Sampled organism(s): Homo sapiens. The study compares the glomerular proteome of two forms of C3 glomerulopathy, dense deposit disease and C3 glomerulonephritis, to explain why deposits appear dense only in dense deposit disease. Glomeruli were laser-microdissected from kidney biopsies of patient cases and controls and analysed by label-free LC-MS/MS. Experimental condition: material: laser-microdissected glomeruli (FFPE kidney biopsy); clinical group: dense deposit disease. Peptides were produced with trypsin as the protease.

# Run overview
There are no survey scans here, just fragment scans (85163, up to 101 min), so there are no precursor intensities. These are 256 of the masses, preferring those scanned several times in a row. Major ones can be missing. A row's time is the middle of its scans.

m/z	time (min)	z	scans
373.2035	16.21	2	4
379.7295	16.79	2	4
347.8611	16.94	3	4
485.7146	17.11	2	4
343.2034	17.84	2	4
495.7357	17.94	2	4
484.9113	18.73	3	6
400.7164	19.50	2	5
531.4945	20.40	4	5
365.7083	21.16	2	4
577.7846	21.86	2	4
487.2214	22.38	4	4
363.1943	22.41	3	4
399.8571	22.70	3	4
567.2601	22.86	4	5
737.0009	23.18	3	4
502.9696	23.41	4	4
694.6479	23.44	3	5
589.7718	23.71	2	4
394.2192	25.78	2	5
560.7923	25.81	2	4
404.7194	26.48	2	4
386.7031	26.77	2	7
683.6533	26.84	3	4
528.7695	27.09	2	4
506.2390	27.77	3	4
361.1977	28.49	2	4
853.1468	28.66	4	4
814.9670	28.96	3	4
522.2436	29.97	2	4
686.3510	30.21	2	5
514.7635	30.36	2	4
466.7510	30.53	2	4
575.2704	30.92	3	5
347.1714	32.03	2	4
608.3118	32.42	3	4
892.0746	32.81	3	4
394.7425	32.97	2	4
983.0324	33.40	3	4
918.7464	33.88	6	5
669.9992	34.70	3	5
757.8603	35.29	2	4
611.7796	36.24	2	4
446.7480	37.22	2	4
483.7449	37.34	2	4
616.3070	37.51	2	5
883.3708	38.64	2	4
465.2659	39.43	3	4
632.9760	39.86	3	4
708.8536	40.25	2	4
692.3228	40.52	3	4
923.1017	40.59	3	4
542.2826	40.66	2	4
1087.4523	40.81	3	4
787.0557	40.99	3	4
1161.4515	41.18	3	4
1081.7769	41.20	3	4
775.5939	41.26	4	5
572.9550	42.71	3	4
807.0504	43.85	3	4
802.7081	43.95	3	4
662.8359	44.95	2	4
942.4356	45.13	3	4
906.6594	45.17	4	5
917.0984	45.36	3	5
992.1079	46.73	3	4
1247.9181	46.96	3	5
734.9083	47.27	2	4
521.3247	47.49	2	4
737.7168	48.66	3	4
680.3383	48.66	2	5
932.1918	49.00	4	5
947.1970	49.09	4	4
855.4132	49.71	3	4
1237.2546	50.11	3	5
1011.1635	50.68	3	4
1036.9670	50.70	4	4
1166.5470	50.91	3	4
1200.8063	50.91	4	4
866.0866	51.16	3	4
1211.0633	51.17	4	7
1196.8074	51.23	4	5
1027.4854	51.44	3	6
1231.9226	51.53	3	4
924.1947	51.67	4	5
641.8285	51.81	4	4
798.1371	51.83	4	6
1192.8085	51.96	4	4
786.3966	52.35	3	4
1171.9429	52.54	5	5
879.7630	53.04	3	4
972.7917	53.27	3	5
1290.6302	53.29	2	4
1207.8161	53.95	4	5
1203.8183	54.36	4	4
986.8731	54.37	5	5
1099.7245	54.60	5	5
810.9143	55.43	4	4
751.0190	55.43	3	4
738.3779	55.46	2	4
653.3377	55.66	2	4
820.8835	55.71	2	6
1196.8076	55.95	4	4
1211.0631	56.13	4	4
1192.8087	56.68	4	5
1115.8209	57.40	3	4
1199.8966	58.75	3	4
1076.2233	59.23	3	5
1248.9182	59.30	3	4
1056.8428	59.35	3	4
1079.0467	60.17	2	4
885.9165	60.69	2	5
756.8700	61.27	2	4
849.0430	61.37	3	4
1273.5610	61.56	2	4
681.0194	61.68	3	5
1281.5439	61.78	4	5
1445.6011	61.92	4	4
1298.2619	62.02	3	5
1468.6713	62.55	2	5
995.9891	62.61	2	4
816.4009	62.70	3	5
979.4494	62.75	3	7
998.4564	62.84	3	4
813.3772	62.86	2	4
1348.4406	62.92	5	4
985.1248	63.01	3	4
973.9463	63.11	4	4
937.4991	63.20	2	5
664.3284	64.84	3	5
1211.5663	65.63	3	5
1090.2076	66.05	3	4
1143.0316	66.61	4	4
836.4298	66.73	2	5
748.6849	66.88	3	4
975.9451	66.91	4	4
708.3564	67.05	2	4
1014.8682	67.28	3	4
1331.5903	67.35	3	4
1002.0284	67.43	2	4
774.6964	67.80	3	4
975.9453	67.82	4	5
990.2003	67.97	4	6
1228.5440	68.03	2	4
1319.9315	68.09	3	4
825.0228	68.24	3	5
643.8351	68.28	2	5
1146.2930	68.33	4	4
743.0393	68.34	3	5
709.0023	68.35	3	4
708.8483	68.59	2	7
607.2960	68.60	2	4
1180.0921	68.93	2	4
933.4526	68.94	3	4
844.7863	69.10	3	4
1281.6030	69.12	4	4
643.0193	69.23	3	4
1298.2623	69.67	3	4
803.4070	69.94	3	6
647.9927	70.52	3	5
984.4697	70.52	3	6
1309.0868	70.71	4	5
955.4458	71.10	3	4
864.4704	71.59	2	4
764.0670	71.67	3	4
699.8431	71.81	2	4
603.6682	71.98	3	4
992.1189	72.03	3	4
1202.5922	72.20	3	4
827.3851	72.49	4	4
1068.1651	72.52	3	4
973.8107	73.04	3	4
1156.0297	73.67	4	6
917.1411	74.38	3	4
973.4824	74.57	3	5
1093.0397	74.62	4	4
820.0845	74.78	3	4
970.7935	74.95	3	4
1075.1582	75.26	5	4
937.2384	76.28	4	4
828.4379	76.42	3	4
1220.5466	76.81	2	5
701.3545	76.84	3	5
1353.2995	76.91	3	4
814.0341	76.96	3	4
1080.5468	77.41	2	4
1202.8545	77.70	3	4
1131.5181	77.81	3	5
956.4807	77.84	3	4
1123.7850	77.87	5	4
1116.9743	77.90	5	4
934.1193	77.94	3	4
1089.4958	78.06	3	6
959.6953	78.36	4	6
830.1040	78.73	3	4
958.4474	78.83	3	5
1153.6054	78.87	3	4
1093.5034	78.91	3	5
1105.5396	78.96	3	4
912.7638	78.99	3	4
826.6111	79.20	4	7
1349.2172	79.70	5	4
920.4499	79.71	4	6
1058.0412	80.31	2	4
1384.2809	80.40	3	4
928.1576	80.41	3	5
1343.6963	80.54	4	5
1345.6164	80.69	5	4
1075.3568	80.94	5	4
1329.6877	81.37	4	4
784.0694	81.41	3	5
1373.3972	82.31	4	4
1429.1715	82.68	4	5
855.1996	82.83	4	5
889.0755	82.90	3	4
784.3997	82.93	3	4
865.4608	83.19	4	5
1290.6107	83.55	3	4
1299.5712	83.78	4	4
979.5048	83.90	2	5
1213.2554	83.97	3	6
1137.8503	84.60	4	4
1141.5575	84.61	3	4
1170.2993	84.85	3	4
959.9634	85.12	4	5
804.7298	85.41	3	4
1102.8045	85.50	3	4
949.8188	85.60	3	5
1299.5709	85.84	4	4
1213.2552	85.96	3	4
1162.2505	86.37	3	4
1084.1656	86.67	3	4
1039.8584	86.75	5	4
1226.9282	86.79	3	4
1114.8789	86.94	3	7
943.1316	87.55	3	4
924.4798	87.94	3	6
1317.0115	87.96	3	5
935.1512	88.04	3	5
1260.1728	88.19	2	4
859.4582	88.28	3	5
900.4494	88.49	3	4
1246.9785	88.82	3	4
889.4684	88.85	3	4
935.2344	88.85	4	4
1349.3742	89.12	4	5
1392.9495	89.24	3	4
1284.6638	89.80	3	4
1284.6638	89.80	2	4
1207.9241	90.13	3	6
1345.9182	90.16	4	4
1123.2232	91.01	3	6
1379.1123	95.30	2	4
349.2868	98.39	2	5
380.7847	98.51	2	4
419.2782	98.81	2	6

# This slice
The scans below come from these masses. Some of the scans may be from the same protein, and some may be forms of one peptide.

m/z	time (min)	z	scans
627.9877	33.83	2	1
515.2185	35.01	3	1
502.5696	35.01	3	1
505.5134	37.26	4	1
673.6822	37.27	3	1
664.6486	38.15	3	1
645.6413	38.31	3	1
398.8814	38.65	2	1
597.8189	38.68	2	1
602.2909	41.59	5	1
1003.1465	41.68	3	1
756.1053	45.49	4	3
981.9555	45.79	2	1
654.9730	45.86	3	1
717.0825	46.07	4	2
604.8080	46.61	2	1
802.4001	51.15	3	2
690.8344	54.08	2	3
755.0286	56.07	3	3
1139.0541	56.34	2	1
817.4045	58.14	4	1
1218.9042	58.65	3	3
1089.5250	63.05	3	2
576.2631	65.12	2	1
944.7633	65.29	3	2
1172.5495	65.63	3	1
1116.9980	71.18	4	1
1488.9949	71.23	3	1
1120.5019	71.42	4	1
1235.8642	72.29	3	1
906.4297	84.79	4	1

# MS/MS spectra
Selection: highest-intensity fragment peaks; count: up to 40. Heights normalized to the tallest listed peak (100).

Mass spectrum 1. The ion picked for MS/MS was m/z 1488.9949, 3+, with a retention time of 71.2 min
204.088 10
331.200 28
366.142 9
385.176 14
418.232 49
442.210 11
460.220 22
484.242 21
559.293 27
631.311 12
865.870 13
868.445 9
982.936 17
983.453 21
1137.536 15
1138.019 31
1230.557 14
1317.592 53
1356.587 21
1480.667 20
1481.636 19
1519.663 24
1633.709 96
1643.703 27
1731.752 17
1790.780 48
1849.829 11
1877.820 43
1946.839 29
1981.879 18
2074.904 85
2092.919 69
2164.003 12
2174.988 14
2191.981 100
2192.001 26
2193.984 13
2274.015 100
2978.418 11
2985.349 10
Possible sequences:
1. IHHGFLYDEEDYNPFSQVPTGEVFYYSC[Carbamidomethyl]EYNFVSPSK, fairly confident, 90%
From: Complement factor H-related protein 5 (CFHR5, Q9BXR6)
Peaks accounted for: 331.200 -> y3 | 418.232 -> y4 | 1230.557 -> y10 | 1317.592 -> y11 | 1480.667 -> y12 | 1643.703 -> y13 | 1790.780 -> y14 | 2274.015 -> y19 | 868.445 -> b7 | 1356.587 -> b11 | 1519.663 -> b12 | 1633.709 -> b13 | 865.870 -> b14 2+ | 1877.820 -> b15 | 982.936 -> b16 2+ | 2092.919 -> b17 | 2191.981 -> b18 | 2985.349 -> b25 | 1946.839 -> b16-H2O | 2074.904 -> b17-H2O | 2174.988 -> b18-NH3 | 1849.829 -> a15 | 385.176 -> internal PTGE | 460.220 -> internal PFSQ | 484.242 -> internal PTGEV | 559.293 -> internal PFSQV | 631.311 -> internal PTGEVF

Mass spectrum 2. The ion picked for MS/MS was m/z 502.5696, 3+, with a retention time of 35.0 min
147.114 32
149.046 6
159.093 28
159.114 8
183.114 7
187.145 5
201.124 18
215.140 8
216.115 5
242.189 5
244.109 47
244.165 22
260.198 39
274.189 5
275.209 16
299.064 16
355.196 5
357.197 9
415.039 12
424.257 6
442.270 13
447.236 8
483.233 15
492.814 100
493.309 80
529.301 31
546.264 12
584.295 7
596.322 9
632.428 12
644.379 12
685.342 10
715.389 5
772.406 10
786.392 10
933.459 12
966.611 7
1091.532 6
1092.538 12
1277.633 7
Possible sequences:
1. ITC[Carbamidomethyl]TEEGWSPTPK, confident, 99%
From: Complement factor H-related protein 5 (CFHR5, Q9BXR6) (or a close relative)
Peaks accounted for: 147.114 -> y1 | 244.165 -> y2 | 442.270 -> y4 | 529.301 -> y5 | 715.389 -> y6 | 772.406 -> y7 | 215.140 -> b2 | 424.257 -> y4-H2O | 187.145 -> a2 | 159.093 -> immonium W

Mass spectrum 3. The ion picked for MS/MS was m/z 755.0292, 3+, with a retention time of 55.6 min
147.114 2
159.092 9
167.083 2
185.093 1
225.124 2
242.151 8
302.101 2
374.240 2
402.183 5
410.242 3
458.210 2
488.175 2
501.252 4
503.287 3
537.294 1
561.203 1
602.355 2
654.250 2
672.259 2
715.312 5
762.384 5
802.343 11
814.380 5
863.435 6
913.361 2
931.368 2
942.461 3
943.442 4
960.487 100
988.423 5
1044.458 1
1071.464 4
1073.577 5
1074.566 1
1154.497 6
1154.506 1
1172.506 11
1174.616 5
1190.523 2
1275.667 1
Possible sequences:
1. IQC[Carbamidomethyl]VDGEWTTLPTC[Carbamidomethyl]VEQVK, confident, 99%
From: Complement factor H-related protein 5 (CFHR5, Q9BXR6)
Peaks accounted for: 147.114 -> y1 | 374.240 -> y3 | 503.287 -> y4 | 602.355 -> y5 | 762.384 -> y6 | 863.435 -> y7 | 960.487 -> y8 | 1073.577 -> y9 | 537.294 -> y9 2+ | 1174.616 -> y10 | 1275.667 -> y11 | 242.151 -> b2 | 402.183 -> b3 | 501.252 -> b4 | 802.343 -> b7 | 988.423 -> b8 | 1190.523 -> b10 | 225.124 -> b2-NH3 | 1071.464 -> b9-H2O | 1172.506 -> b10-H2O | 302.101 -> internal DGE | 458.210 -> internal PTC[Carbamidomethyl]V | 715.312 -> internal PTC[Carbamidomethyl]VEQ | 159.092 -> immonium W

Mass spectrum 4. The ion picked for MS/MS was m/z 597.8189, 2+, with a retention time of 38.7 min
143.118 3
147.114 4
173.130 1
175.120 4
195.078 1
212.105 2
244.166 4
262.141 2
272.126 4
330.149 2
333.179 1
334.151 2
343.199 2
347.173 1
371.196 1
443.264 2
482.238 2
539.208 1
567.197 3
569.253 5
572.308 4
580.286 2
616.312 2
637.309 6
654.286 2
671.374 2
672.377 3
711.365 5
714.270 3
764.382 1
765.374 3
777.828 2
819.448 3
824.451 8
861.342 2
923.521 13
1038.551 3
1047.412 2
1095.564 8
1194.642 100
Possible sequences:
1. VGDVLK[Methyl]FSC[Carbamidomethyl]R, fairly confident, 90%
From: Complement factor H-related protein 5 (CFHR5, Q9BXR6)
Peaks accounted for: 175.120 -> y1 | 569.253 -> y4 | 711.365 -> y5 | 824.451 -> y6 | 923.521 -> y7 | 1038.551 -> y8 | 1095.564 -> y9 | 272.126 -> b3 | 371.196 -> b4 | 343.199 -> a4 | 1194.642 -> precursor

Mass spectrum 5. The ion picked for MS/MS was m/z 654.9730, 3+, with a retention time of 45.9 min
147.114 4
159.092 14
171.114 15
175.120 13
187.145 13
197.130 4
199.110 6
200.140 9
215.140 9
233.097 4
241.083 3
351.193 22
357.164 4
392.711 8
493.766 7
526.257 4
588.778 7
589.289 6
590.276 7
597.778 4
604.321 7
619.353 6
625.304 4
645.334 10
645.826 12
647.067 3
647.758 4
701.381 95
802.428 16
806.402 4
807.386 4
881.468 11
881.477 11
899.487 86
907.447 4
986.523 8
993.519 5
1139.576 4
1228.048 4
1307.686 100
Possible sequences:
1. ITC[Carbamidomethyl]TEEGWSPTPK[Formyl]C[Carbamidomethyl]LR, tentative, 40%
2. anything else, tentative, 60%
From: Complement factor H-related protein 5 (CFHR5, Q9BXR6) (or a close relative), if the peptide is right
Peaks accounted for: 175.120 -> y1 | 604.321 -> y4 | 701.381 -> y5 | 351.193 -> y5 2+ | 802.428 -> y6 | 899.487 -> y7 | 986.523 -> y8 | 493.766 -> y8 2+ | 215.140 -> b2 | 392.711 -> y6-H2O 2+ | 881.468 -> y7-H2O | 197.130 -> b2-H2O | 357.164 -> b3-H2O | 187.145 -> a2 | 171.114 -> internal PT-CO | 199.110 -> internal PT | 159.092 -> immonium W

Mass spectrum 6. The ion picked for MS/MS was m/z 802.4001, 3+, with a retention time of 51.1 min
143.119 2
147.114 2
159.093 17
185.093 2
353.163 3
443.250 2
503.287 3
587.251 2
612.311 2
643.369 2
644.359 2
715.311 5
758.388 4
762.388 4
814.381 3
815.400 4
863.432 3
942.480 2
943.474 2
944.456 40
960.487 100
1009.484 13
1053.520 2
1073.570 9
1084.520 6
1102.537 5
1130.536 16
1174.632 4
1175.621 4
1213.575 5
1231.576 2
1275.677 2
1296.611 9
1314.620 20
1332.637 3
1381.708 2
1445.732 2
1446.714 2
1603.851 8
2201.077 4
Compared with scan 3, this peptide measures about 142.11 Da heavier. Recurring here: scan 3's y1, y4, y6, y7, y8, y9, y10 and y11. Shifted by that mass: scan 3's b4 to 643.369 (b5 here), b7 to 944.456 (b8 here), b8 to 1130.536 (b9 here), b10 to 1332.637 (b11 here).
Possible sequences:
1. K[Methyl]IQC[Carbamidomethyl]VDGEWTTLPTC[Carbamidomethyl]VEQVK, fairly confident, 90%
From: Complement factor H-related protein 5 (CFHR5, Q9BXR6)
Peaks accounted for: 147.114 -> y1 | 503.287 -> y4 | 762.388 -> y6 | 863.432 -> y7 | 960.487 -> y8 | 1073.570 -> y9 | 1174.632 -> y10 | 1275.677 -> y11 | 643.369 -> b5 | 758.388 -> b6 | 815.400 -> b7 | 944.456 -> b8 | 1130.536 -> b9 | 1231.576 -> b10 | 1332.637 -> b11 | 1445.732 -> b12 | 942.480 -> y8-H2O | 943.474 -> y8-NH3 | 1213.575 -> b10-H2O | 1314.620 -> b11-H2O | 1102.537 -> a9 | 587.251 -> internal PTC[Carbamidomethyl]VE | 715.311 -> internal PTC[Carbamidomethyl]VEQ | 159.093 -> immonium W

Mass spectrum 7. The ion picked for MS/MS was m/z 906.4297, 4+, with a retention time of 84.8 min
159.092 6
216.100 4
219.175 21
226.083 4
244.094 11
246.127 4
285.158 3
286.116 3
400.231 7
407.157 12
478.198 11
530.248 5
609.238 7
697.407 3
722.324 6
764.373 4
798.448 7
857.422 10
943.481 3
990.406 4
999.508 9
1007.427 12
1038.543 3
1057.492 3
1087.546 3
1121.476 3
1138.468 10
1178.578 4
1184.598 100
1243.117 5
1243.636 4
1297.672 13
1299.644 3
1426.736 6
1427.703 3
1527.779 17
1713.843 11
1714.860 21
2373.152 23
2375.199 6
Possible sequences:
1. NEYAMIGNNMITC[Carbamidomethyl]INGIWTELPMC[Carbamidomethyl]VATHQLK, confident, 99%
From: Complement factor H-related protein 5 (CFHR5, Q9BXR6)
Peaks accounted for: 697.407 -> y6 | 1087.546 -> y9 | 1184.598 -> y10 | 1297.672 -> y11 | 1426.736 -> y12 | 1527.779 -> y13 | 764.373 -> y13 2+ | 1713.843 -> y14 | 857.422 -> y14 2+ | 999.508 -> y17 2+ | 1243.117 -> y21 2+ | 244.094 -> b2 | 407.157 -> b3 | 478.198 -> b4 | 609.238 -> b5 | 722.324 -> b6 | 1007.427 -> b9 | 1138.468 -> b10 | 1299.644 -> y22-H2O 2+ | 226.083 -> b2-H2O | 990.406 -> b9-NH3 | 216.100 -> a2 | 285.158 -> internal IGN | 286.116 -> internal GNN | 159.092 -> immonium W | 1714.860 -> y14 isotope

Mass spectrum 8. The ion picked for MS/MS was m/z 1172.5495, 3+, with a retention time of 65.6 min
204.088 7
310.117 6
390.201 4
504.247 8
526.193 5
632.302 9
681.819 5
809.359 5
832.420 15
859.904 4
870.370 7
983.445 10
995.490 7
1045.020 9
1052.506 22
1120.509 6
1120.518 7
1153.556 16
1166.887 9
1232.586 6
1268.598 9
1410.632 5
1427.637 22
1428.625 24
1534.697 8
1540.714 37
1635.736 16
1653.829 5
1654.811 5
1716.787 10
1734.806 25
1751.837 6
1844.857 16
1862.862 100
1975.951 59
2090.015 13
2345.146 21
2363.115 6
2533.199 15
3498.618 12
Possible sequences:
1. N[Deamidated]GHSESSGLIHLEGDTVQIIC[Carbamidomethyl]NTGYSLQNNEK, confident, 98%
From: Complement factor H-related protein 5 (CFHR5, Q9BXR6)
Peaks accounted for: 390.201 -> y3 | 504.247 -> y4 | 632.302 -> y5 | 832.420 -> y7 | 995.490 -> y8 | 1052.506 -> y9 | 1153.556 -> y10 | 1427.637 -> y12 | 1540.714 -> y13 | 2533.199 -> y22 | 310.117 -> b3 | 526.193 -> b5 | 870.370 -> b9 | 983.445 -> b10 | 1120.509 -> b11 | 681.819 -> b13 2+ | 1534.697 -> b15 | 1635.736 -> b16 | 1734.806 -> b17 | 1862.862 -> b18 | 1975.951 -> b19 | 1045.020 -> b20 2+ | 2363.115 -> b22 | 1232.586 -> b23 2+ | 809.359 -> b16-H2O 2+ | 1716.787 -> b17-H2O | 1844.857 -> b18-H2O | 1166.887 -> precursor-NH3 3+

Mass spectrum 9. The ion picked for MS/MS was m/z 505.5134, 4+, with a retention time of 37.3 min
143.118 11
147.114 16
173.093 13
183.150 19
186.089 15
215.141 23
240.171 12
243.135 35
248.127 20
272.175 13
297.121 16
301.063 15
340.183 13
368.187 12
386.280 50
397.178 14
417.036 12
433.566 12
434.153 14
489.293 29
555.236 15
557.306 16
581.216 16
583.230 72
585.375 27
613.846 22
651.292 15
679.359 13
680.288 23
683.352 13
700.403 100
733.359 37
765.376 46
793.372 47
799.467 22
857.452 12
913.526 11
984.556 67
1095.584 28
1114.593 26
Possible sequences:
1. GEC[Carbamidomethyl]HVPILEANVDAQPK[Methyl]K, leaning, 80%
2. GEC[Carbamidomethyl]HVPILEANVDAQPKK[Methyl], doubtful, 10%
Too few site-determining ions to place the modification firmly.
From: Complement factor H-related protein 5 (CFHR5, Q9BXR6)
Fragments explained for the first candidate: 147.114 -> y1 | 386.280 -> y3 | 585.375 -> y5 | 700.403 -> y6 | 799.467 -> y7 | 913.526 -> y8 | 984.556 -> y9 | 557.306 -> y10 2+ | 613.846 -> y11 2+ | 583.230 -> b5 | 680.288 -> b6 | 793.372 -> b7 | 1095.584 -> y10-H2O | 555.236 -> a5 | 765.376 -> a7 | 186.089 -> internal AN | 215.141 -> internal LE-CO | 240.171 -> internal PK[Methyl] | 243.135 -> internal LE

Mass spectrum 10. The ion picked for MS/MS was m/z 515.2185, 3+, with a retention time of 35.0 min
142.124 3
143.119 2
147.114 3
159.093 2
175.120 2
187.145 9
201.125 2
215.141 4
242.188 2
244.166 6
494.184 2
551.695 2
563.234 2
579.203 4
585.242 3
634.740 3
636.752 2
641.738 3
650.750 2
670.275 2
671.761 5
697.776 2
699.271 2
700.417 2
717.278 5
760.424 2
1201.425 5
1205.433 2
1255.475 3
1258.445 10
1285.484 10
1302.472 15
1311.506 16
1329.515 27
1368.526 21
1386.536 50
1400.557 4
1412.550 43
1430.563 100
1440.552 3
Possible sequences: unknown

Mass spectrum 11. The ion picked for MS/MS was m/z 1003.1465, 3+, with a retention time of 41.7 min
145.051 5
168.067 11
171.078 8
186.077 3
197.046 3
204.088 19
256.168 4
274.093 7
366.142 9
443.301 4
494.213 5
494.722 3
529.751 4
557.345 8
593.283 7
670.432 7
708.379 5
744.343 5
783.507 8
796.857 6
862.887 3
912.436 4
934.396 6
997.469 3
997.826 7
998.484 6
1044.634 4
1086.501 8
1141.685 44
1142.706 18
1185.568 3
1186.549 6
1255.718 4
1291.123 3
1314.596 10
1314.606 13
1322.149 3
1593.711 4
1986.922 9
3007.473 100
Possible sequences:
1. KEEYGHNEVVEYDC[Carbamidomethyl]NPNFIINGPK[Methyl]K, leaning, 80%
2. KEEYGHNEVVEYDC[Carbamidomethyl]NPNFIINGPKK[Methyl], doubtful, 5%
3. anything else, doubtful, 15%
Too few site-determining ions to place the modification firmly.
From: Complement factor H-related protein 5 (CFHR5, Q9BXR6)
Fragments explained for the first candidate: 443.301 -> y4 | 557.345 -> y5 | 670.432 -> y6 | 783.507 -> y7 | 1044.634 -> y9 | 1141.685 -> y10 | 1255.718 -> y11 | 708.379 -> y12 2+ | 744.343 -> b6 | 494.213 -> b8 2+ | 1086.501 -> b9 | 1185.568 -> b10 | 593.283 -> b10 2+ | 1314.596 -> b11 | 796.857 -> b13 2+ | 997.469 -> precursor-NH3 3+

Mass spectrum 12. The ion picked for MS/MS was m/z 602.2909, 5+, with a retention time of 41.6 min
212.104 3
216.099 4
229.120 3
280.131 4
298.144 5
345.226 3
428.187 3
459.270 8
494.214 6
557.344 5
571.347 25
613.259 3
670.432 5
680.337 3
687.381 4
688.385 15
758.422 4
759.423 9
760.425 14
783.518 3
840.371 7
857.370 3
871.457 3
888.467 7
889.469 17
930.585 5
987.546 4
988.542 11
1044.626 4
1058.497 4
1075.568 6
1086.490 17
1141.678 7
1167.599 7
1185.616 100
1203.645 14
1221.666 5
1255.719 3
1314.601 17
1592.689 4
Possible sequences:
1. KEEYGHNEVVEYDC[Carbamidomethyl]NPNFIINGPK[Methyl]K, doubtful, 35%
2. anything else, leaning, 65%
From: Complement factor H-related protein 5 (CFHR5, Q9BXR6), if the peptide is right
Peaks accounted for: 557.344 -> y5 | 670.432 -> y6 | 783.518 -> y7 | 930.585 -> y8 | 1044.626 -> y9 | 1141.678 -> y10 | 571.347 -> y10 2+ | 1255.719 -> y11 | 494.214 -> b8 2+ | 1086.490 -> b9 | 1314.601 -> b11 | 1592.689 -> b13 | 840.371 -> b7-H2O | 1058.497 -> a9

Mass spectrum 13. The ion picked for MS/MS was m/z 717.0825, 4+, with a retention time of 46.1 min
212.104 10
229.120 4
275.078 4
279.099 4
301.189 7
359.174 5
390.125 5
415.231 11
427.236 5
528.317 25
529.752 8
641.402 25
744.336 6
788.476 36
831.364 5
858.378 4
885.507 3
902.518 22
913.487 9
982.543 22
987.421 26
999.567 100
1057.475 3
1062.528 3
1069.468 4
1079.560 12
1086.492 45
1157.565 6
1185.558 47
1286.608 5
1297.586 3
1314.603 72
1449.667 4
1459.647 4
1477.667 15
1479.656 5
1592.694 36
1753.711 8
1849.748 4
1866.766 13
Possible sequences:
1. KEEYGHNEVVEYDC[Carbamidomethyl]NPNFIINGPK, confident, 99%
From: Complement factor H-related protein 5 (CFHR5, Q9BXR6)
Peaks accounted for: 301.189 -> y3 | 415.231 -> y4 | 528.317 -> y5 | 641.402 -> y6 | 788.476 -> y7 | 902.518 -> y8 | 999.567 -> y9 | 744.336 -> b6 | 858.378 -> b7 | 987.421 -> b8 | 1086.492 -> b9 | 1185.558 -> b10 | 1314.603 -> b11 | 1477.667 -> b12 | 1592.694 -> b13 | 1866.766 -> b15 | 982.543 -> y9-NH3 | 1069.468 -> b9-NH3 | 1297.586 -> b11-NH3 | 1459.647 -> b12-H2O | 1849.748 -> b15-NH3 | 1157.565 -> a10 | 1286.608 -> a11 | 1449.667 -> a12 | 212.104 -> internal NP | 229.120 -> internal EV | 279.099 -> internal YD | 359.174 -> internal PNF

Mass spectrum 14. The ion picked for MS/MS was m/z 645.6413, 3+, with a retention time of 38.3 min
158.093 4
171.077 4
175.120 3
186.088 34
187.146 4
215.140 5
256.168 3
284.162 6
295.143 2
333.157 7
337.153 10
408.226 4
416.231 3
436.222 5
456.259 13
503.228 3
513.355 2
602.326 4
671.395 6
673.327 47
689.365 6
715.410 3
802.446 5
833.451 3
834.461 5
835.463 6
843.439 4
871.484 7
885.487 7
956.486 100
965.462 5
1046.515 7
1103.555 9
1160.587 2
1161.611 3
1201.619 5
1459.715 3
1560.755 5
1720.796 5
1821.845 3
Against scan 2, the neutral mass is about 429.22 Da heavier. Recurring here: scan 2's b2. Shifted by that mass: that scan's y4 to 871.484 (y7 here), y7 to 1201.619 (y10 here).
Possible sequences:
1. ITC[Carbamidomethyl]TEEGWSPTPKC[Carbamidomethyl]LR, fairly confident, 90%
From: Complement factor H-related protein 5 (CFHR5, Q9BXR6) (or a close relative)
Peaks accounted for: 175.120 -> y1 | 871.484 -> y7 | 1201.619 -> y10 | 1459.715 -> y12 | 1560.755 -> y13 | 1720.796 -> y14 | 1821.845 -> y15 | 215.140 -> b2 | 158.093 -> y1-NH3 | 187.146 -> a2

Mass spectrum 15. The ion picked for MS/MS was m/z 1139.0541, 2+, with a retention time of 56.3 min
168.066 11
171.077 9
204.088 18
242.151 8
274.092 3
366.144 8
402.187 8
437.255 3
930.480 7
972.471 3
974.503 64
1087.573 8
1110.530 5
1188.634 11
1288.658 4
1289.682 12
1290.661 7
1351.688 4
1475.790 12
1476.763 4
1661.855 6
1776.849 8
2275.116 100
Possible sequences:
1. IQC[Carbamidomethyl]VDGEWTTLPTC[Carbamidomethyl]VE[Methyl]QVK, doubtful, 25%
2. IQC[Carbamidomethyl]VDGEWTTLPTC[Carbamidomethyl]VEQVK[Methyl], doubtful, 10%
3. anything else, leaning, 65%
Too few site-determining ions to place the modification firmly.
From: Complement factor H-related protein 5 (CFHR5, Q9BXR6), if the peptide is right
Fragments explained for the first candidate: 974.503 -> y8 | 1188.634 -> y10 | 1289.682 -> y11 | 1776.849 -> y15 | 242.151 -> b2 | 402.187 -> b3

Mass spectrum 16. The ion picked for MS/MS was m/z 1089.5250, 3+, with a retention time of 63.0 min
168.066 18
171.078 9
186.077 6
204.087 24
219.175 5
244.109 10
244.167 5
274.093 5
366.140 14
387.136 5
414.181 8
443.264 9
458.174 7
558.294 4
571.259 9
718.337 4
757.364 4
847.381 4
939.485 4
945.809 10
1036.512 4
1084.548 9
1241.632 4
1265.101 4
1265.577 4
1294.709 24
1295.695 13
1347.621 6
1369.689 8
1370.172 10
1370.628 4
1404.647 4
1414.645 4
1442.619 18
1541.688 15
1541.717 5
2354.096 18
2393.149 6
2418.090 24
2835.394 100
Possible sequences:
1. GWSTPPIC[Carbamidomethyl]SFTK[Formyl]GEC[Carbamidomethyl]HVPILEANVDAQPK, doubtful, 35%
2. anything else, leaning, 65%
From: Complement factor H-related protein 5 (CFHR5, Q9BXR6), if the peptide is right
Peaks accounted for: 244.167 -> y2 | 443.264 -> y4 | 558.294 -> y5 | 1294.709 -> y12 | 1369.689 -> y24 2+ | 2835.394 -> y25 | 244.109 -> b2 | 414.181 -> b4-H2O

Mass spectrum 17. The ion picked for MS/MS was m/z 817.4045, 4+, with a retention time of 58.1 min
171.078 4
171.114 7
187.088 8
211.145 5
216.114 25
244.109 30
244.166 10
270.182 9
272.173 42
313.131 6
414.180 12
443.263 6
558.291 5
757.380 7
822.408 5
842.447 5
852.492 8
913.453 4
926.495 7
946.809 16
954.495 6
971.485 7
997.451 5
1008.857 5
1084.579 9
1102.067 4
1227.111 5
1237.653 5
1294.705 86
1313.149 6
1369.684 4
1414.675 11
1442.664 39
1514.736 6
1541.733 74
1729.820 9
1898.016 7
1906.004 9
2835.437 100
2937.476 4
Possible sequences:
1. GWSTPPIC[Carbamidomethyl]SFTK[Methyl]GE[Methyl]C[Carbamidomethyl]HVPILEANVDAQPK, doubtful, 35%
2. anything else, leaning, 65%
From: Complement factor H-related protein 5 (CFHR5, Q9BXR6), if the peptide is right
Peaks accounted for: 244.166 -> y2 | 443.263 -> y4 | 558.291 -> y5 | 842.447 -> y8 | 971.485 -> y9 | 1084.579 -> y10 | 1294.705 -> y12 | 1369.684 -> y24 2+ | 913.453 -> y24 3+ | 2835.437 -> y25 | 244.109 -> b2 | 313.131 -> b3-H2O | 414.180 -> b4-H2O | 216.114 -> a2 | 211.145 -> internal PI

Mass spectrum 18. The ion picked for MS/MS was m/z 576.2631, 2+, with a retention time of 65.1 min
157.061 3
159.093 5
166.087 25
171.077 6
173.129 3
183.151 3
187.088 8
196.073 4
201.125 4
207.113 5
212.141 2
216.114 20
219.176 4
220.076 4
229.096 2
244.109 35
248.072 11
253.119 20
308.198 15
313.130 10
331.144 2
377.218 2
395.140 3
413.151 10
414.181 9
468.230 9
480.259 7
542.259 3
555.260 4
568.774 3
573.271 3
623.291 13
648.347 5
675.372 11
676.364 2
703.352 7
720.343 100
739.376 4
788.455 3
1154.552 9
Possible sequences:
1. GWSTPPIC[Carbamidomethyl]SF, confident, 99%
From: Complement factor H-related protein 5 (CFHR5, Q9BXR6)
Peaks accounted for: 166.087 -> y1 | 253.119 -> y2 | 413.151 -> y3 | 623.291 -> y5 | 720.343 -> y6 | 244.109 -> b2 | 331.144 -> b3 | 739.376 -> b7 | 395.140 -> y3-H2O | 313.130 -> b3-H2O | 414.181 -> b4-H2O | 216.114 -> a2 | 220.076 -> internal C[Carbamidomethyl]S-CO | 248.072 -> internal C[Carbamidomethyl]S | 308.198 -> internal PPI | 468.230 -> internal PPIC[Carbamidomethyl] | 555.260 -> internal PPIC[Carbamidomethyl]S | 159.093 -> immonium W

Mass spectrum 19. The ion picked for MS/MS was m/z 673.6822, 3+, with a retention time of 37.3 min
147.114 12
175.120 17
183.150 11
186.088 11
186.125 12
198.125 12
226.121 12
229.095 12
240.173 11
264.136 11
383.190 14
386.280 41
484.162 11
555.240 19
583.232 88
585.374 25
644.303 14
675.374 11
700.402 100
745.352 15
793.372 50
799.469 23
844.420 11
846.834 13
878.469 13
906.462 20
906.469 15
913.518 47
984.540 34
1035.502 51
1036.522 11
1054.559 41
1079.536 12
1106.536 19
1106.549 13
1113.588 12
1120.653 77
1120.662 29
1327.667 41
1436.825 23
Possible sequences:
1. GEC[Carbamidomethyl]HVPILEANVDAQPK[Methyl]K, fairly confident, 85%
2. anything else, doubtful, 15%
From: Complement factor H-related protein 5 (CFHR5, Q9BXR6)
Peaks accounted for: 147.114 -> y1 | 386.280 -> y3 | 585.374 -> y5 | 700.402 -> y6 | 799.469 -> y7 | 913.518 -> y8 | 984.540 -> y9 | 1113.588 -> y10 | 1436.825 -> y13 | 484.162 -> b4 | 583.232 -> b5 | 793.372 -> b7 | 906.462 -> b8 | 1035.502 -> b9 | 1106.536 -> b10 | 555.240 -> a5 | 186.088 -> internal AN | 198.125 -> internal QP-CO | 226.121 -> internal QP | 240.173 -> internal PK[Methyl]

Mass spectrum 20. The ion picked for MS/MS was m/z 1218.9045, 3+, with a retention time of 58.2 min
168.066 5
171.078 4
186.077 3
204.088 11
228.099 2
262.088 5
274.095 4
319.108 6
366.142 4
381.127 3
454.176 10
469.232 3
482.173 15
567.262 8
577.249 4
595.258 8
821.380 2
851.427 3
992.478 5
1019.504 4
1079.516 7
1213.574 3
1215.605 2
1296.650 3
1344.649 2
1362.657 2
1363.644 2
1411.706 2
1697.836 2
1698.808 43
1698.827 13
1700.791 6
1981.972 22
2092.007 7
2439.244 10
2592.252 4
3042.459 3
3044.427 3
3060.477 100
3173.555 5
Possible sequences:
1. TC[Carbamidomethyl]GYIPELEYGYVQPSVPPYQH[Carbamidomethyl]GVSVEVNC[Carbamidomethyl]R, doubtful, 35%
2. anything else, leaning, 65%
From: Complement factor H-related protein 5 (CFHR5, Q9BXR6), if the peptide is right
Peaks accounted for: 1019.504 -> y9 | 1213.574 -> y10 | 1698.808 -> y14 | 1981.972 -> y17 | 2592.252 -> y22 | 3060.477 -> y26 | 3173.555 -> y27 | 262.088 -> b2 | 319.108 -> b3 | 482.173 -> b4 | 595.258 -> b5 | 2092.007 -> y18-H2O | 3042.459 -> y26-H2O | 577.249 -> b5-H2O | 454.176 -> a4 | 567.262 -> a5 | 381.127 -> internal C[Carbamidomethyl]GY | 469.232 -> internal PELE

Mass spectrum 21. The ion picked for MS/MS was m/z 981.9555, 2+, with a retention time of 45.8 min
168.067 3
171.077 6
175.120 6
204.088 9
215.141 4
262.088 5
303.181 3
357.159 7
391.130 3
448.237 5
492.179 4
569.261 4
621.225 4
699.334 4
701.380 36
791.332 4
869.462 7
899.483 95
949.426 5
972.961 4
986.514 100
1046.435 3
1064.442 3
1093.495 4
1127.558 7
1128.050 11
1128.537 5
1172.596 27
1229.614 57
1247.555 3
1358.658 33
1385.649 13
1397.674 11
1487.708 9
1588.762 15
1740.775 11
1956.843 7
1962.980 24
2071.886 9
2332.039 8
Against scan 14, the neutral mass is about 27.99 Da heavier. The peaks in common include scan 14's b2 and y1. Moved by the same mass: scan 14's y7 to 899.483, y10 to 1229.614, y12 to 1487.708, y13 to 1588.762.
Possible sequences:
1. ITC[Carbamidomethyl]TEEGWSPTPK[Formyl]C[Carbamidomethyl]LR, fairly confident, 90%
From: Complement factor H-related protein 5 (CFHR5, Q9BXR6) (or a close relative)
Peaks accounted for: 175.120 -> y1 | 448.237 -> y3 | 701.380 -> y5 | 899.483 -> y7 | 986.514 -> y8 | 1172.596 -> y9 | 1229.614 -> y10 | 1358.658 -> y11 | 1487.708 -> y12 | 1588.762 -> y13 | 215.141 -> b2 | 791.332 -> b7 | 1064.442 -> b9 | 357.159 -> b3-H2O | 1046.435 -> b9-H2O | 972.961 -> precursor-H2O 2+ | 262.088 -> internal TC[Carbamidomethyl] | 391.130 -> internal C[Carbamidomethyl]TE | 492.179 -> internal TC[Carbamidomethyl]TE

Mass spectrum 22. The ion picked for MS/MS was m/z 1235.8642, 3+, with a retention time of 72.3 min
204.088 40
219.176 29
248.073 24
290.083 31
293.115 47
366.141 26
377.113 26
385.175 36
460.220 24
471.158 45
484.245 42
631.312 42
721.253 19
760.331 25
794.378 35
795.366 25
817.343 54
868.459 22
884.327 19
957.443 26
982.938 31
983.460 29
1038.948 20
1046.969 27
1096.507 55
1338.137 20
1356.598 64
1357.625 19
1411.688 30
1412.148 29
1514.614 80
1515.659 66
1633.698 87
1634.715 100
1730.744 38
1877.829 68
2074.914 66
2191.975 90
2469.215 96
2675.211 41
Compared with scan 1, this peptide measures about 759.39 Da lighter. The peaks in common include scan 1's b7, b11, b13, b15, b16 2+ and b18. Shifted by that mass: scan 1's y10 to 471.158 (y3 here), y13 to 884.327 (y6 here), y19 to 1514.614 (y12 here).
Possible sequences:
1. IHHGFLYDEEDYNPFSQVPTGEVFYYSC[Carbamidomethyl]EY, fairly confident, 90%
From: Complement factor H-related protein 5 (CFHR5, Q9BXR6)
Peaks accounted for: 471.158 -> y3 | 721.253 -> y5 | 884.327 -> y6 | 1514.614 -> y12 | 868.459 -> b7 | 983.460 -> b8 | 1356.598 -> b11 | 760.331 -> b12 2+ | 1633.698 -> b13 | 817.343 -> b13 2+ | 1730.744 -> b14 | 1877.829 -> b15 | 982.938 -> b16 2+ | 1046.969 -> b17 2+ | 2191.975 -> b18 | 1096.507 -> b18 2+ | 2675.211 -> b23 | 293.115 -> y2-H2O | 2074.914 -> b17-H2O | 248.073 -> internal SC[Carbamidomethyl] | 290.083 -> internal C[Carbamidomethyl]E | 377.113 -> internal SC[Carbamidomethyl]E | 385.175 -> internal PTGE | 460.220 -> internal PFSQ | 484.245 -> internal PTGEV | 631.312 -> internal PTGEVF | 1634.715 -> b13 isotope

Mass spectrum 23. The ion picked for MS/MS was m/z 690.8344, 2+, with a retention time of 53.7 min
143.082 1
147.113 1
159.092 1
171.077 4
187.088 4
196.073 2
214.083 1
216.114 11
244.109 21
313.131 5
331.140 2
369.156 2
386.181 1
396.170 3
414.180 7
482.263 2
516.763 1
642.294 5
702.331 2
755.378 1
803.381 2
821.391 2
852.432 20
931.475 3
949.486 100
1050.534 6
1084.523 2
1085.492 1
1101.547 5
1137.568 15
Relative to scan 18, the neutral mass is about 229.14 Da heavier. Recurring here: scan 18's b2 and b3. Shifted by that mass: that scan's y2 to 482.263 (y4 here), y3 to 642.294 (y5 here), y5 to 852.432 (y7 here), y6 to 949.486 (y8 here).
Possible sequences:
1. GWSTPPIC[Carbamidomethyl]SFTK, confident, 99%
From: Complement factor H-related protein 5 (CFHR5, Q9BXR6)
Peaks accounted for: 147.113 -> y1 | 482.263 -> y4 | 642.294 -> y5 | 755.378 -> y6 | 852.432 -> y7 | 949.486 -> y8 | 1050.534 -> y9 | 1137.568 -> y10 | 244.109 -> b2 | 331.140 -> b3 | 931.475 -> y8-H2O | 516.763 -> y9-H2O 2+ | 313.131 -> b3-H2O | 414.180 -> b4-H2O | 216.114 -> a2 | 702.331 -> internal PPIC[Carbamidomethyl]SF | 159.092 -> immonium W

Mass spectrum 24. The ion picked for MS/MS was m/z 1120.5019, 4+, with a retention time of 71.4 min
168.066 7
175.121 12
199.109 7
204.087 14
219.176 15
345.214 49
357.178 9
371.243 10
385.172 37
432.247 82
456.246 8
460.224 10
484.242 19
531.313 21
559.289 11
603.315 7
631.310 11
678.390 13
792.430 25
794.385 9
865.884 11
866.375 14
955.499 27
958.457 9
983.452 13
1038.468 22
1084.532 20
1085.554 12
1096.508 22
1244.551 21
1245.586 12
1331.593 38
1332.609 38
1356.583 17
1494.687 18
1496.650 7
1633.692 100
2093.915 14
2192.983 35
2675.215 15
Possible sequences: unknown

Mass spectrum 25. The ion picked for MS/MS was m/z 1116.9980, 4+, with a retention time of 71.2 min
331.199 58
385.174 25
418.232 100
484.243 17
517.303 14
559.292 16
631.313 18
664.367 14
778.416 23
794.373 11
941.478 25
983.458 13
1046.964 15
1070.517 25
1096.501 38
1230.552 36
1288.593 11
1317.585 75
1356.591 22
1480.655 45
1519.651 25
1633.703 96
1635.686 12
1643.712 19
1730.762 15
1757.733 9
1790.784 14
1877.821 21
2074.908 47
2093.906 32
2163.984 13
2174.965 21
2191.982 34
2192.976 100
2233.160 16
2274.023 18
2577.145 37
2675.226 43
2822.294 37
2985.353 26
Same neutral mass as scan 1, in a different charge state and at about the same time. The peaks in common include that scan's y3, y4, y10, y11, y12, y13, y14 and y19.
Possible sequences:
1. IHHGFLYDEEDYNPFSQVPTGEVFYYSC[Carbamidomethyl]EYNFVSPSK, confident, 99%
From: Complement factor H-related protein 5 (CFHR5, Q9BXR6)
Peaks accounted for: 331.199 -> y3 | 418.232 -> y4 | 517.303 -> y5 | 664.367 -> y6 | 778.416 -> y7 | 941.478 -> y8 | 1070.517 -> y9 | 1230.552 -> y10 | 1317.585 -> y11 | 1480.655 -> y12 | 1643.712 -> y13 | 1790.784 -> y14 | 2274.023 -> y19 | 1356.591 -> b11 | 1519.651 -> b12 | 1633.703 -> b13 | 1730.762 -> b14 | 1877.821 -> b15 | 1046.964 -> b17 2+ | 2191.982 -> b18 | 1096.501 -> b18 2+ | 1288.593 -> b22 2+ | 2675.226 -> b23 | 2822.294 -> b24 | 2985.353 -> b25 | 2074.908 -> b17-H2O | 2174.965 -> b18-NH3 | 2163.984 -> a18 | 385.174 -> internal PTGE | 484.243 -> internal PTGEV | 559.292 -> internal PFSQV | 631.313 -> internal PTGEVF

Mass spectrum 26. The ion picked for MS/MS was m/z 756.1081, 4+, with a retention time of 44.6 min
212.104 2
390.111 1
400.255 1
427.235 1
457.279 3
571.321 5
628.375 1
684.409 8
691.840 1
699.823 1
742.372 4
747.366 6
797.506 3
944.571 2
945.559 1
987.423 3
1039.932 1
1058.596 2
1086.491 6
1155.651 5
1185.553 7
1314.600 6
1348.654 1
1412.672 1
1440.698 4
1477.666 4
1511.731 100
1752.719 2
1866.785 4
Against scan 13, the neutral mass is about 156.10 Da heavier. Recurring here: scan 13's b8, b9, b10, b11, b12 and b15. Moved by the same mass: scan 13's y4 to 571.321 (y5 here), y5 to 684.409 (y6 here), y7 to 944.571 (y8 here), y9 to 1155.651 (y10 here).
Possible sequences:
1. KEEYGHNEVVEYDC[Carbamidomethyl]NPNFIINGPK[Formyl]K, fairly confident, 90%
From: Complement factor H-related protein 5 (CFHR5, Q9BXR6)
Peaks accounted for: 400.255 -> y3 | 457.279 -> y4 | 571.321 -> y5 | 684.409 -> y6 | 944.571 -> y8 | 1058.596 -> y9 | 1155.651 -> y10 | 987.423 -> b8 | 1086.491 -> b9 | 1185.553 -> b10 | 1314.600 -> b11 | 1477.666 -> b12 | 1752.719 -> b14 | 1866.785 -> b15 | 390.111 -> internal DC[Carbamidomethyl]N

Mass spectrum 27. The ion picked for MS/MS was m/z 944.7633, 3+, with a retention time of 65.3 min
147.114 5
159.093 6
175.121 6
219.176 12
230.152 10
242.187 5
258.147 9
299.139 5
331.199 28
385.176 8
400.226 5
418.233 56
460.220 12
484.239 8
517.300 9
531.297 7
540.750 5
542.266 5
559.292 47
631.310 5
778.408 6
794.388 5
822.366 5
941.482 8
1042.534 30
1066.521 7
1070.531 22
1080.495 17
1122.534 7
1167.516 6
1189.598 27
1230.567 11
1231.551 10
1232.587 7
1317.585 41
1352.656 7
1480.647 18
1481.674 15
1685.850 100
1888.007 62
Compared with scan 1, the neutral mass is about 1632.69 Da lighter. The peaks in common include scan 1's y3, y4, y10, y11 and y12. Shifted by that mass: scan 1's b17 to 460.220 (b4 here), b18 to 559.292 (b5 here), b25 to 1352.656 (b12 here).
Possible sequences:
1. PFSQVPTGEVFYYSC[Carbamidomethyl]EYNFVSPSK, confident, 99%
From: Complement factor H-related protein 5 (CFHR5, Q9BXR6) (or a close relative)
Peaks accounted for: 147.114 -> y1 | 331.199 -> y3 | 418.233 -> y4 | 517.300 -> y5 | 778.408 -> y7 | 941.482 -> y8 | 1070.531 -> y9 | 1230.567 -> y10 | 1317.585 -> y11 | 1480.647 -> y12 | 822.366 -> y13 2+ | 460.220 -> b4 | 559.292 -> b5 | 1042.534 -> b10 | 1189.598 -> b11 | 1352.656 -> b12 | 400.226 -> y4-H2O | 1080.495 -> y18-NH3 2+ | 542.266 -> b5-NH3 | 531.297 -> a5 | 385.176 -> internal PTGE | 631.310 -> internal PTGEVF

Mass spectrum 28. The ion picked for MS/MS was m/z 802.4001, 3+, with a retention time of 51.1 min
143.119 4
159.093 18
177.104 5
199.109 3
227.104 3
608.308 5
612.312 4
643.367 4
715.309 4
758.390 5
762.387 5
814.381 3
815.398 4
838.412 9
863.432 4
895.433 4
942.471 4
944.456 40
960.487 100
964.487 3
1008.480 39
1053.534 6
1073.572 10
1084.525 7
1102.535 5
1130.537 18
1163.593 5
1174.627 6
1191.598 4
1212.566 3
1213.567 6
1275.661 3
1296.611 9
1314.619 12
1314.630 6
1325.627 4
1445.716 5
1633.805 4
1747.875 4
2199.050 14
Same precursor as scan 6 and at about the same time. The peaks in common include scan 6's b9, b12, y6, y7, y8, y9, y10 and y11.
Possible sequences:
1. K[Methyl]IQC[Carbamidomethyl]VDGEWTTLPTC[Carbamidomethyl]VEQVK, fairly confident, 90%
From: Complement factor H-related protein 5 (CFHR5, Q9BXR6)
Peaks accounted for: 762.387 -> y6 | 863.432 -> y7 | 960.487 -> y8 | 1073.572 -> y9 | 1174.627 -> y10 | 1275.661 -> y11 | 643.367 -> b5 | 758.390 -> b6 | 944.456 -> b8 | 1130.537 -> b9 | 1445.716 -> b12 | 942.471 -> y8-H2O | 1213.567 -> b10-H2O | 1314.619 -> b11-H2O | 1102.535 -> a9 | 199.109 -> internal PT | 715.309 -> internal PTC[Carbamidomethyl]VEQ | 159.093 -> immonium W

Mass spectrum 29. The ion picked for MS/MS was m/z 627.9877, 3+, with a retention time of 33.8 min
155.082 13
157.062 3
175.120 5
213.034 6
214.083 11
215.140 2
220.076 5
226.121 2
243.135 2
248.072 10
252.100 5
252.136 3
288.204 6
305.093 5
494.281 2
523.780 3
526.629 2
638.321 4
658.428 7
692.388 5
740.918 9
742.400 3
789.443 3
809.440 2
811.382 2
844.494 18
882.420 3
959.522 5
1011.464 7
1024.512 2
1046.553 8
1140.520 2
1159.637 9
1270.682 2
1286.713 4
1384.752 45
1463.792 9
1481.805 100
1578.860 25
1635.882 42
Possible sequences:
1. SC[Carbamidomethyl]GPPPQLSNGEVK[Methyl]EIR, leaning, 70%
2. SC[Carbamidomethyl]GPPPQLSNGEVKE[Methyl]IR, doubtful, 15%
3. anything else, doubtful, 15%
Too few site-determining ions to place the modification firmly.
From: Complement factor H-related protein 5 (CFHR5, Q9BXR6)
Fragments explained for the first candidate: 175.120 -> y1 | 288.204 -> y2 | 658.428 -> y5 | 844.494 -> y7 | 1286.713 -> y11 | 692.388 -> y12 2+ | 740.918 -> y13 2+ | 789.443 -> y14 2+ | 526.629 -> y14 3+ | 248.072 -> b2 | 305.093 -> b3 | 1463.792 -> y13-NH3 | 809.440 -> y15-NH3 2+ | 220.076 -> a2 | 252.136 -> internal GPP

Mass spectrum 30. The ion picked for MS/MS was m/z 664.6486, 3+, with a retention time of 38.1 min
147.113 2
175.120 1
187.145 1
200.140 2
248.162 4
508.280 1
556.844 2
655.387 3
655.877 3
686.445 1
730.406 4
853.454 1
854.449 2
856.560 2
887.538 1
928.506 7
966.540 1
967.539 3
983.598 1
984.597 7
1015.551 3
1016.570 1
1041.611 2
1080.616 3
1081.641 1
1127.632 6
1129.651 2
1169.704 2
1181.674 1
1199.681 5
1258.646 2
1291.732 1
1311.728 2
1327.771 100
Possible sequences:
1. ITC[Carbamidomethyl]TEEGWSPTPK[Carbamidomethyl]C[Carbamidomethyl]LR, tentative, 40%
2. anything else, tentative, 60%
From: Complement factor H-related protein 5 (CFHR5, Q9BXR6) (or a close relative), if the peptide is right
Peaks accounted for: 175.120 -> y1 | 730.406 -> y5 | 928.506 -> y7 | 1015.551 -> y8 | 508.280 -> y8 2+ | 1258.646 -> y10 | 187.145 -> a2

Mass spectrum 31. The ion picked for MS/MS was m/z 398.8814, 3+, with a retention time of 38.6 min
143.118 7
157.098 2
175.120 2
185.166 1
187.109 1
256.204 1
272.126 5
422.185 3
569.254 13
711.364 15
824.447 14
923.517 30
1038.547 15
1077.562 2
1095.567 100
The same neutral mass as scan 4, in a different charge state and at about the same time. Shared peaks include that scan's b3, y1, y4, y5, y6, y7, y8 and y9.
Possible sequences:
1. VGDVLK[Methyl]FSC[Carbamidomethyl]R, fairly confident, 90%
From: Complement factor H-related protein 5 (CFHR5, Q9BXR6)
Peaks accounted for: 175.120 -> y1 | 422.185 -> y3 | 569.254 -> y4 | 711.364 -> y5 | 824.447 -> y6 | 923.517 -> y7 | 1038.547 -> y8 | 1095.567 -> y9 | 157.098 -> b2 | 272.126 -> b3 | 1077.562 -> y9-H2O | 256.204 -> internal LK[Methyl]

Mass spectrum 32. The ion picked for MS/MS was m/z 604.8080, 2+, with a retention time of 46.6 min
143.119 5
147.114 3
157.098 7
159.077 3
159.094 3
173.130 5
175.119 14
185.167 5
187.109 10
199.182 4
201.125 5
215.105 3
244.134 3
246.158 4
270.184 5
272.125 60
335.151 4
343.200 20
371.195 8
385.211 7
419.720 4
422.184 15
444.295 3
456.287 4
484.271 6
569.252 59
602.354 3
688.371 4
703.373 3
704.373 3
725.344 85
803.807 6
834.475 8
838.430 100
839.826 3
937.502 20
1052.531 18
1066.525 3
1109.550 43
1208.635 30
Against scan 4, the neutral mass is about 13.98 Da heavier. Shared peaks include that scan's b3, b4, y1 and y4. Shifted by that mass: that scan's y5 to 725.344, y6 to 838.430, y7 to 937.502, y8 to 1052.531, y9 to 1109.550.
Possible sequences:
1. VGDVLK[Formyl]FSC[Carbamidomethyl]R, fairly confident, 90%
From: Complement factor H-related protein 5 (CFHR5, Q9BXR6)
Peaks accounted for: 175.119 -> y1 | 335.151 -> y2 | 422.184 -> y3 | 569.252 -> y4 | 725.344 -> y5 | 838.430 -> y6 | 419.720 -> y6 2+ | 937.502 -> y7 | 1052.531 -> y8 | 1109.550 -> y9 | 157.098 -> b2 | 272.125 -> b3 | 371.195 -> b4 | 244.134 -> a3 | 343.200 -> a4 | 187.109 -> internal DV-CO | 215.105 -> internal DV | 270.184 -> internal LK[Formyl] | 385.211 -> internal GDVL

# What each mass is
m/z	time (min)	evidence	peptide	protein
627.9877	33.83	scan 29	SC[Carbamidomethyl]GPPPQLSNGEVK[Methyl]EIR (site uncertain)	CFHR5
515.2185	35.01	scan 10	not assigned	-
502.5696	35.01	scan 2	ITC[Carbamidomethyl]TEEGWSPTPK	CFHR5 (or a close relative)
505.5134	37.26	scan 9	GEC[Carbamidomethyl]HVPILEANVDAQPK[Methyl]K (site uncertain)	CFHR5
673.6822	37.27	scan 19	GEC[Carbamidomethyl]HVPILEANVDAQPK[Methyl]K	CFHR5
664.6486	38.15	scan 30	ITC[Carbamidomethyl]TEEGWSPTPK[Carbamidomethyl]C[Carbamidomethyl]LR (only a guess)	CFHR5 (or a close relative), if the peptide is right
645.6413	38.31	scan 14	ITC[Carbamidomethyl]TEEGWSPTPKC[Carbamidomethyl]LR	CFHR5 (or a close relative)
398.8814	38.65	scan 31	VGDVLK[Methyl]FSC[Carbamidomethyl]R	CFHR5
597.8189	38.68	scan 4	VGDVLK[Methyl]FSC[Carbamidomethyl]R	CFHR5
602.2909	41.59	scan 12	KEEYGHNEVVEYDC[Carbamidomethyl]NPNFIINGPK[Methyl]K (only a guess)	CFHR5, if the peptide is right
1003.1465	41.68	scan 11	KEEYGHNEVVEYDC[Carbamidomethyl]NPNFIINGPK[Methyl]K (site uncertain)	CFHR5
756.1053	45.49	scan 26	KEEYGHNEVVEYDC[Carbamidomethyl]NPNFIINGPK[Formyl]K	CFHR5
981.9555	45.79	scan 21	ITC[Carbamidomethyl]TEEGWSPTPK[Formyl]C[Carbamidomethyl]LR	CFHR5 (or a close relative)
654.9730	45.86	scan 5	ITC[Carbamidomethyl]TEEGWSPTPK[Formyl]C[Carbamidomethyl]LR (only a guess)	CFHR5 (or a close relative), if the peptide is right
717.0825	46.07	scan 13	KEEYGHNEVVEYDC[Carbamidomethyl]NPNFIINGPK	CFHR5
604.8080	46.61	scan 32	VGDVLK[Formyl]FSC[Carbamidomethyl]R	CFHR5
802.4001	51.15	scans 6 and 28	K[Methyl]IQC[Carbamidomethyl]VDGEWTTLPTC[Carbamidomethyl]VEQVK	CFHR5
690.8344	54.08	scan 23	GWSTPPIC[Carbamidomethyl]SFTK	CFHR5
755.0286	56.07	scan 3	IQC[Carbamidomethyl]VDGEWTTLPTC[Carbamidomethyl]VEQVK	CFHR5
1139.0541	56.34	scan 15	IQC[Carbamidomethyl]VDGEWTTLPTC[Carbamidomethyl]VE[Methyl]QVK (only a guess)	CFHR5, if the peptide is right
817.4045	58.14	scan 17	GWSTPPIC[Carbamidomethyl]SFTK[Methyl]GE[Methyl]C[Carbamidomethyl]HVPILEANVDAQPK (only a guess)	CFHR5, if the peptide is right
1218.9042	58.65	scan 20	TC[Carbamidomethyl]GYIPELEYGYVQPSVPPYQH[Carbamidomethyl]GVSVEVNC[Carbamidomethyl]R (only a guess)	CFHR5, if the peptide is right
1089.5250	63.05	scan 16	GWSTPPIC[Carbamidomethyl]SFTK[Formyl]GEC[Carbamidomethyl]HVPILEANVDAQPK (only a guess)	CFHR5, if the peptide is right
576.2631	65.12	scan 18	GWSTPPIC[Carbamidomethyl]SF	CFHR5
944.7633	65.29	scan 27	PFSQVPTGEVFYYSC[Carbamidomethyl]EYNFVSPSK	CFHR5 (or a close relative)
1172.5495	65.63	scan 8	N[Deamidated]GHSESSGLIHLEGDTVQIIC[Carbamidomethyl]NTGYSLQNNEK	CFHR5
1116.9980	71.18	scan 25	IHHGFLYDEEDYNPFSQVPTGEVFYYSC[Carbamidomethyl]EYNFVSPSK	CFHR5
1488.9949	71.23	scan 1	IHHGFLYDEEDYNPFSQVPTGEVFYYSC[Carbamidomethyl]EYNFVSPSK	CFHR5
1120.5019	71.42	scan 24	not assigned	-
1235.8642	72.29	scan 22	IHHGFLYDEEDYNPFSQVPTGEVFYYSC[Carbamidomethyl]EY	CFHR5
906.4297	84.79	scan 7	NEYAMIGNNMITC[Carbamidomethyl]INGIWTELPMC[Carbamidomethyl]VATHQLK	CFHR5

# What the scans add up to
- Scans 1, 2, 3, 4, 6, 7, 8, 9, 11, 13, 14, 18, 19, 21, 22, 23, 25, 26, 27, 28, 29, 31 and 32: 16 peptides of Complement factor H-related protein 5 (CFHR5, Q9BXR6). These scans cover residues 28-64, 70-85, 94-125, 133-162, 167-176, 207-267 and 299-329 of its 569 residues. 3 of the peptides could also come from a close relative. Scans 5, 12, 15, 16, 17, 20 and 30 may belong here too.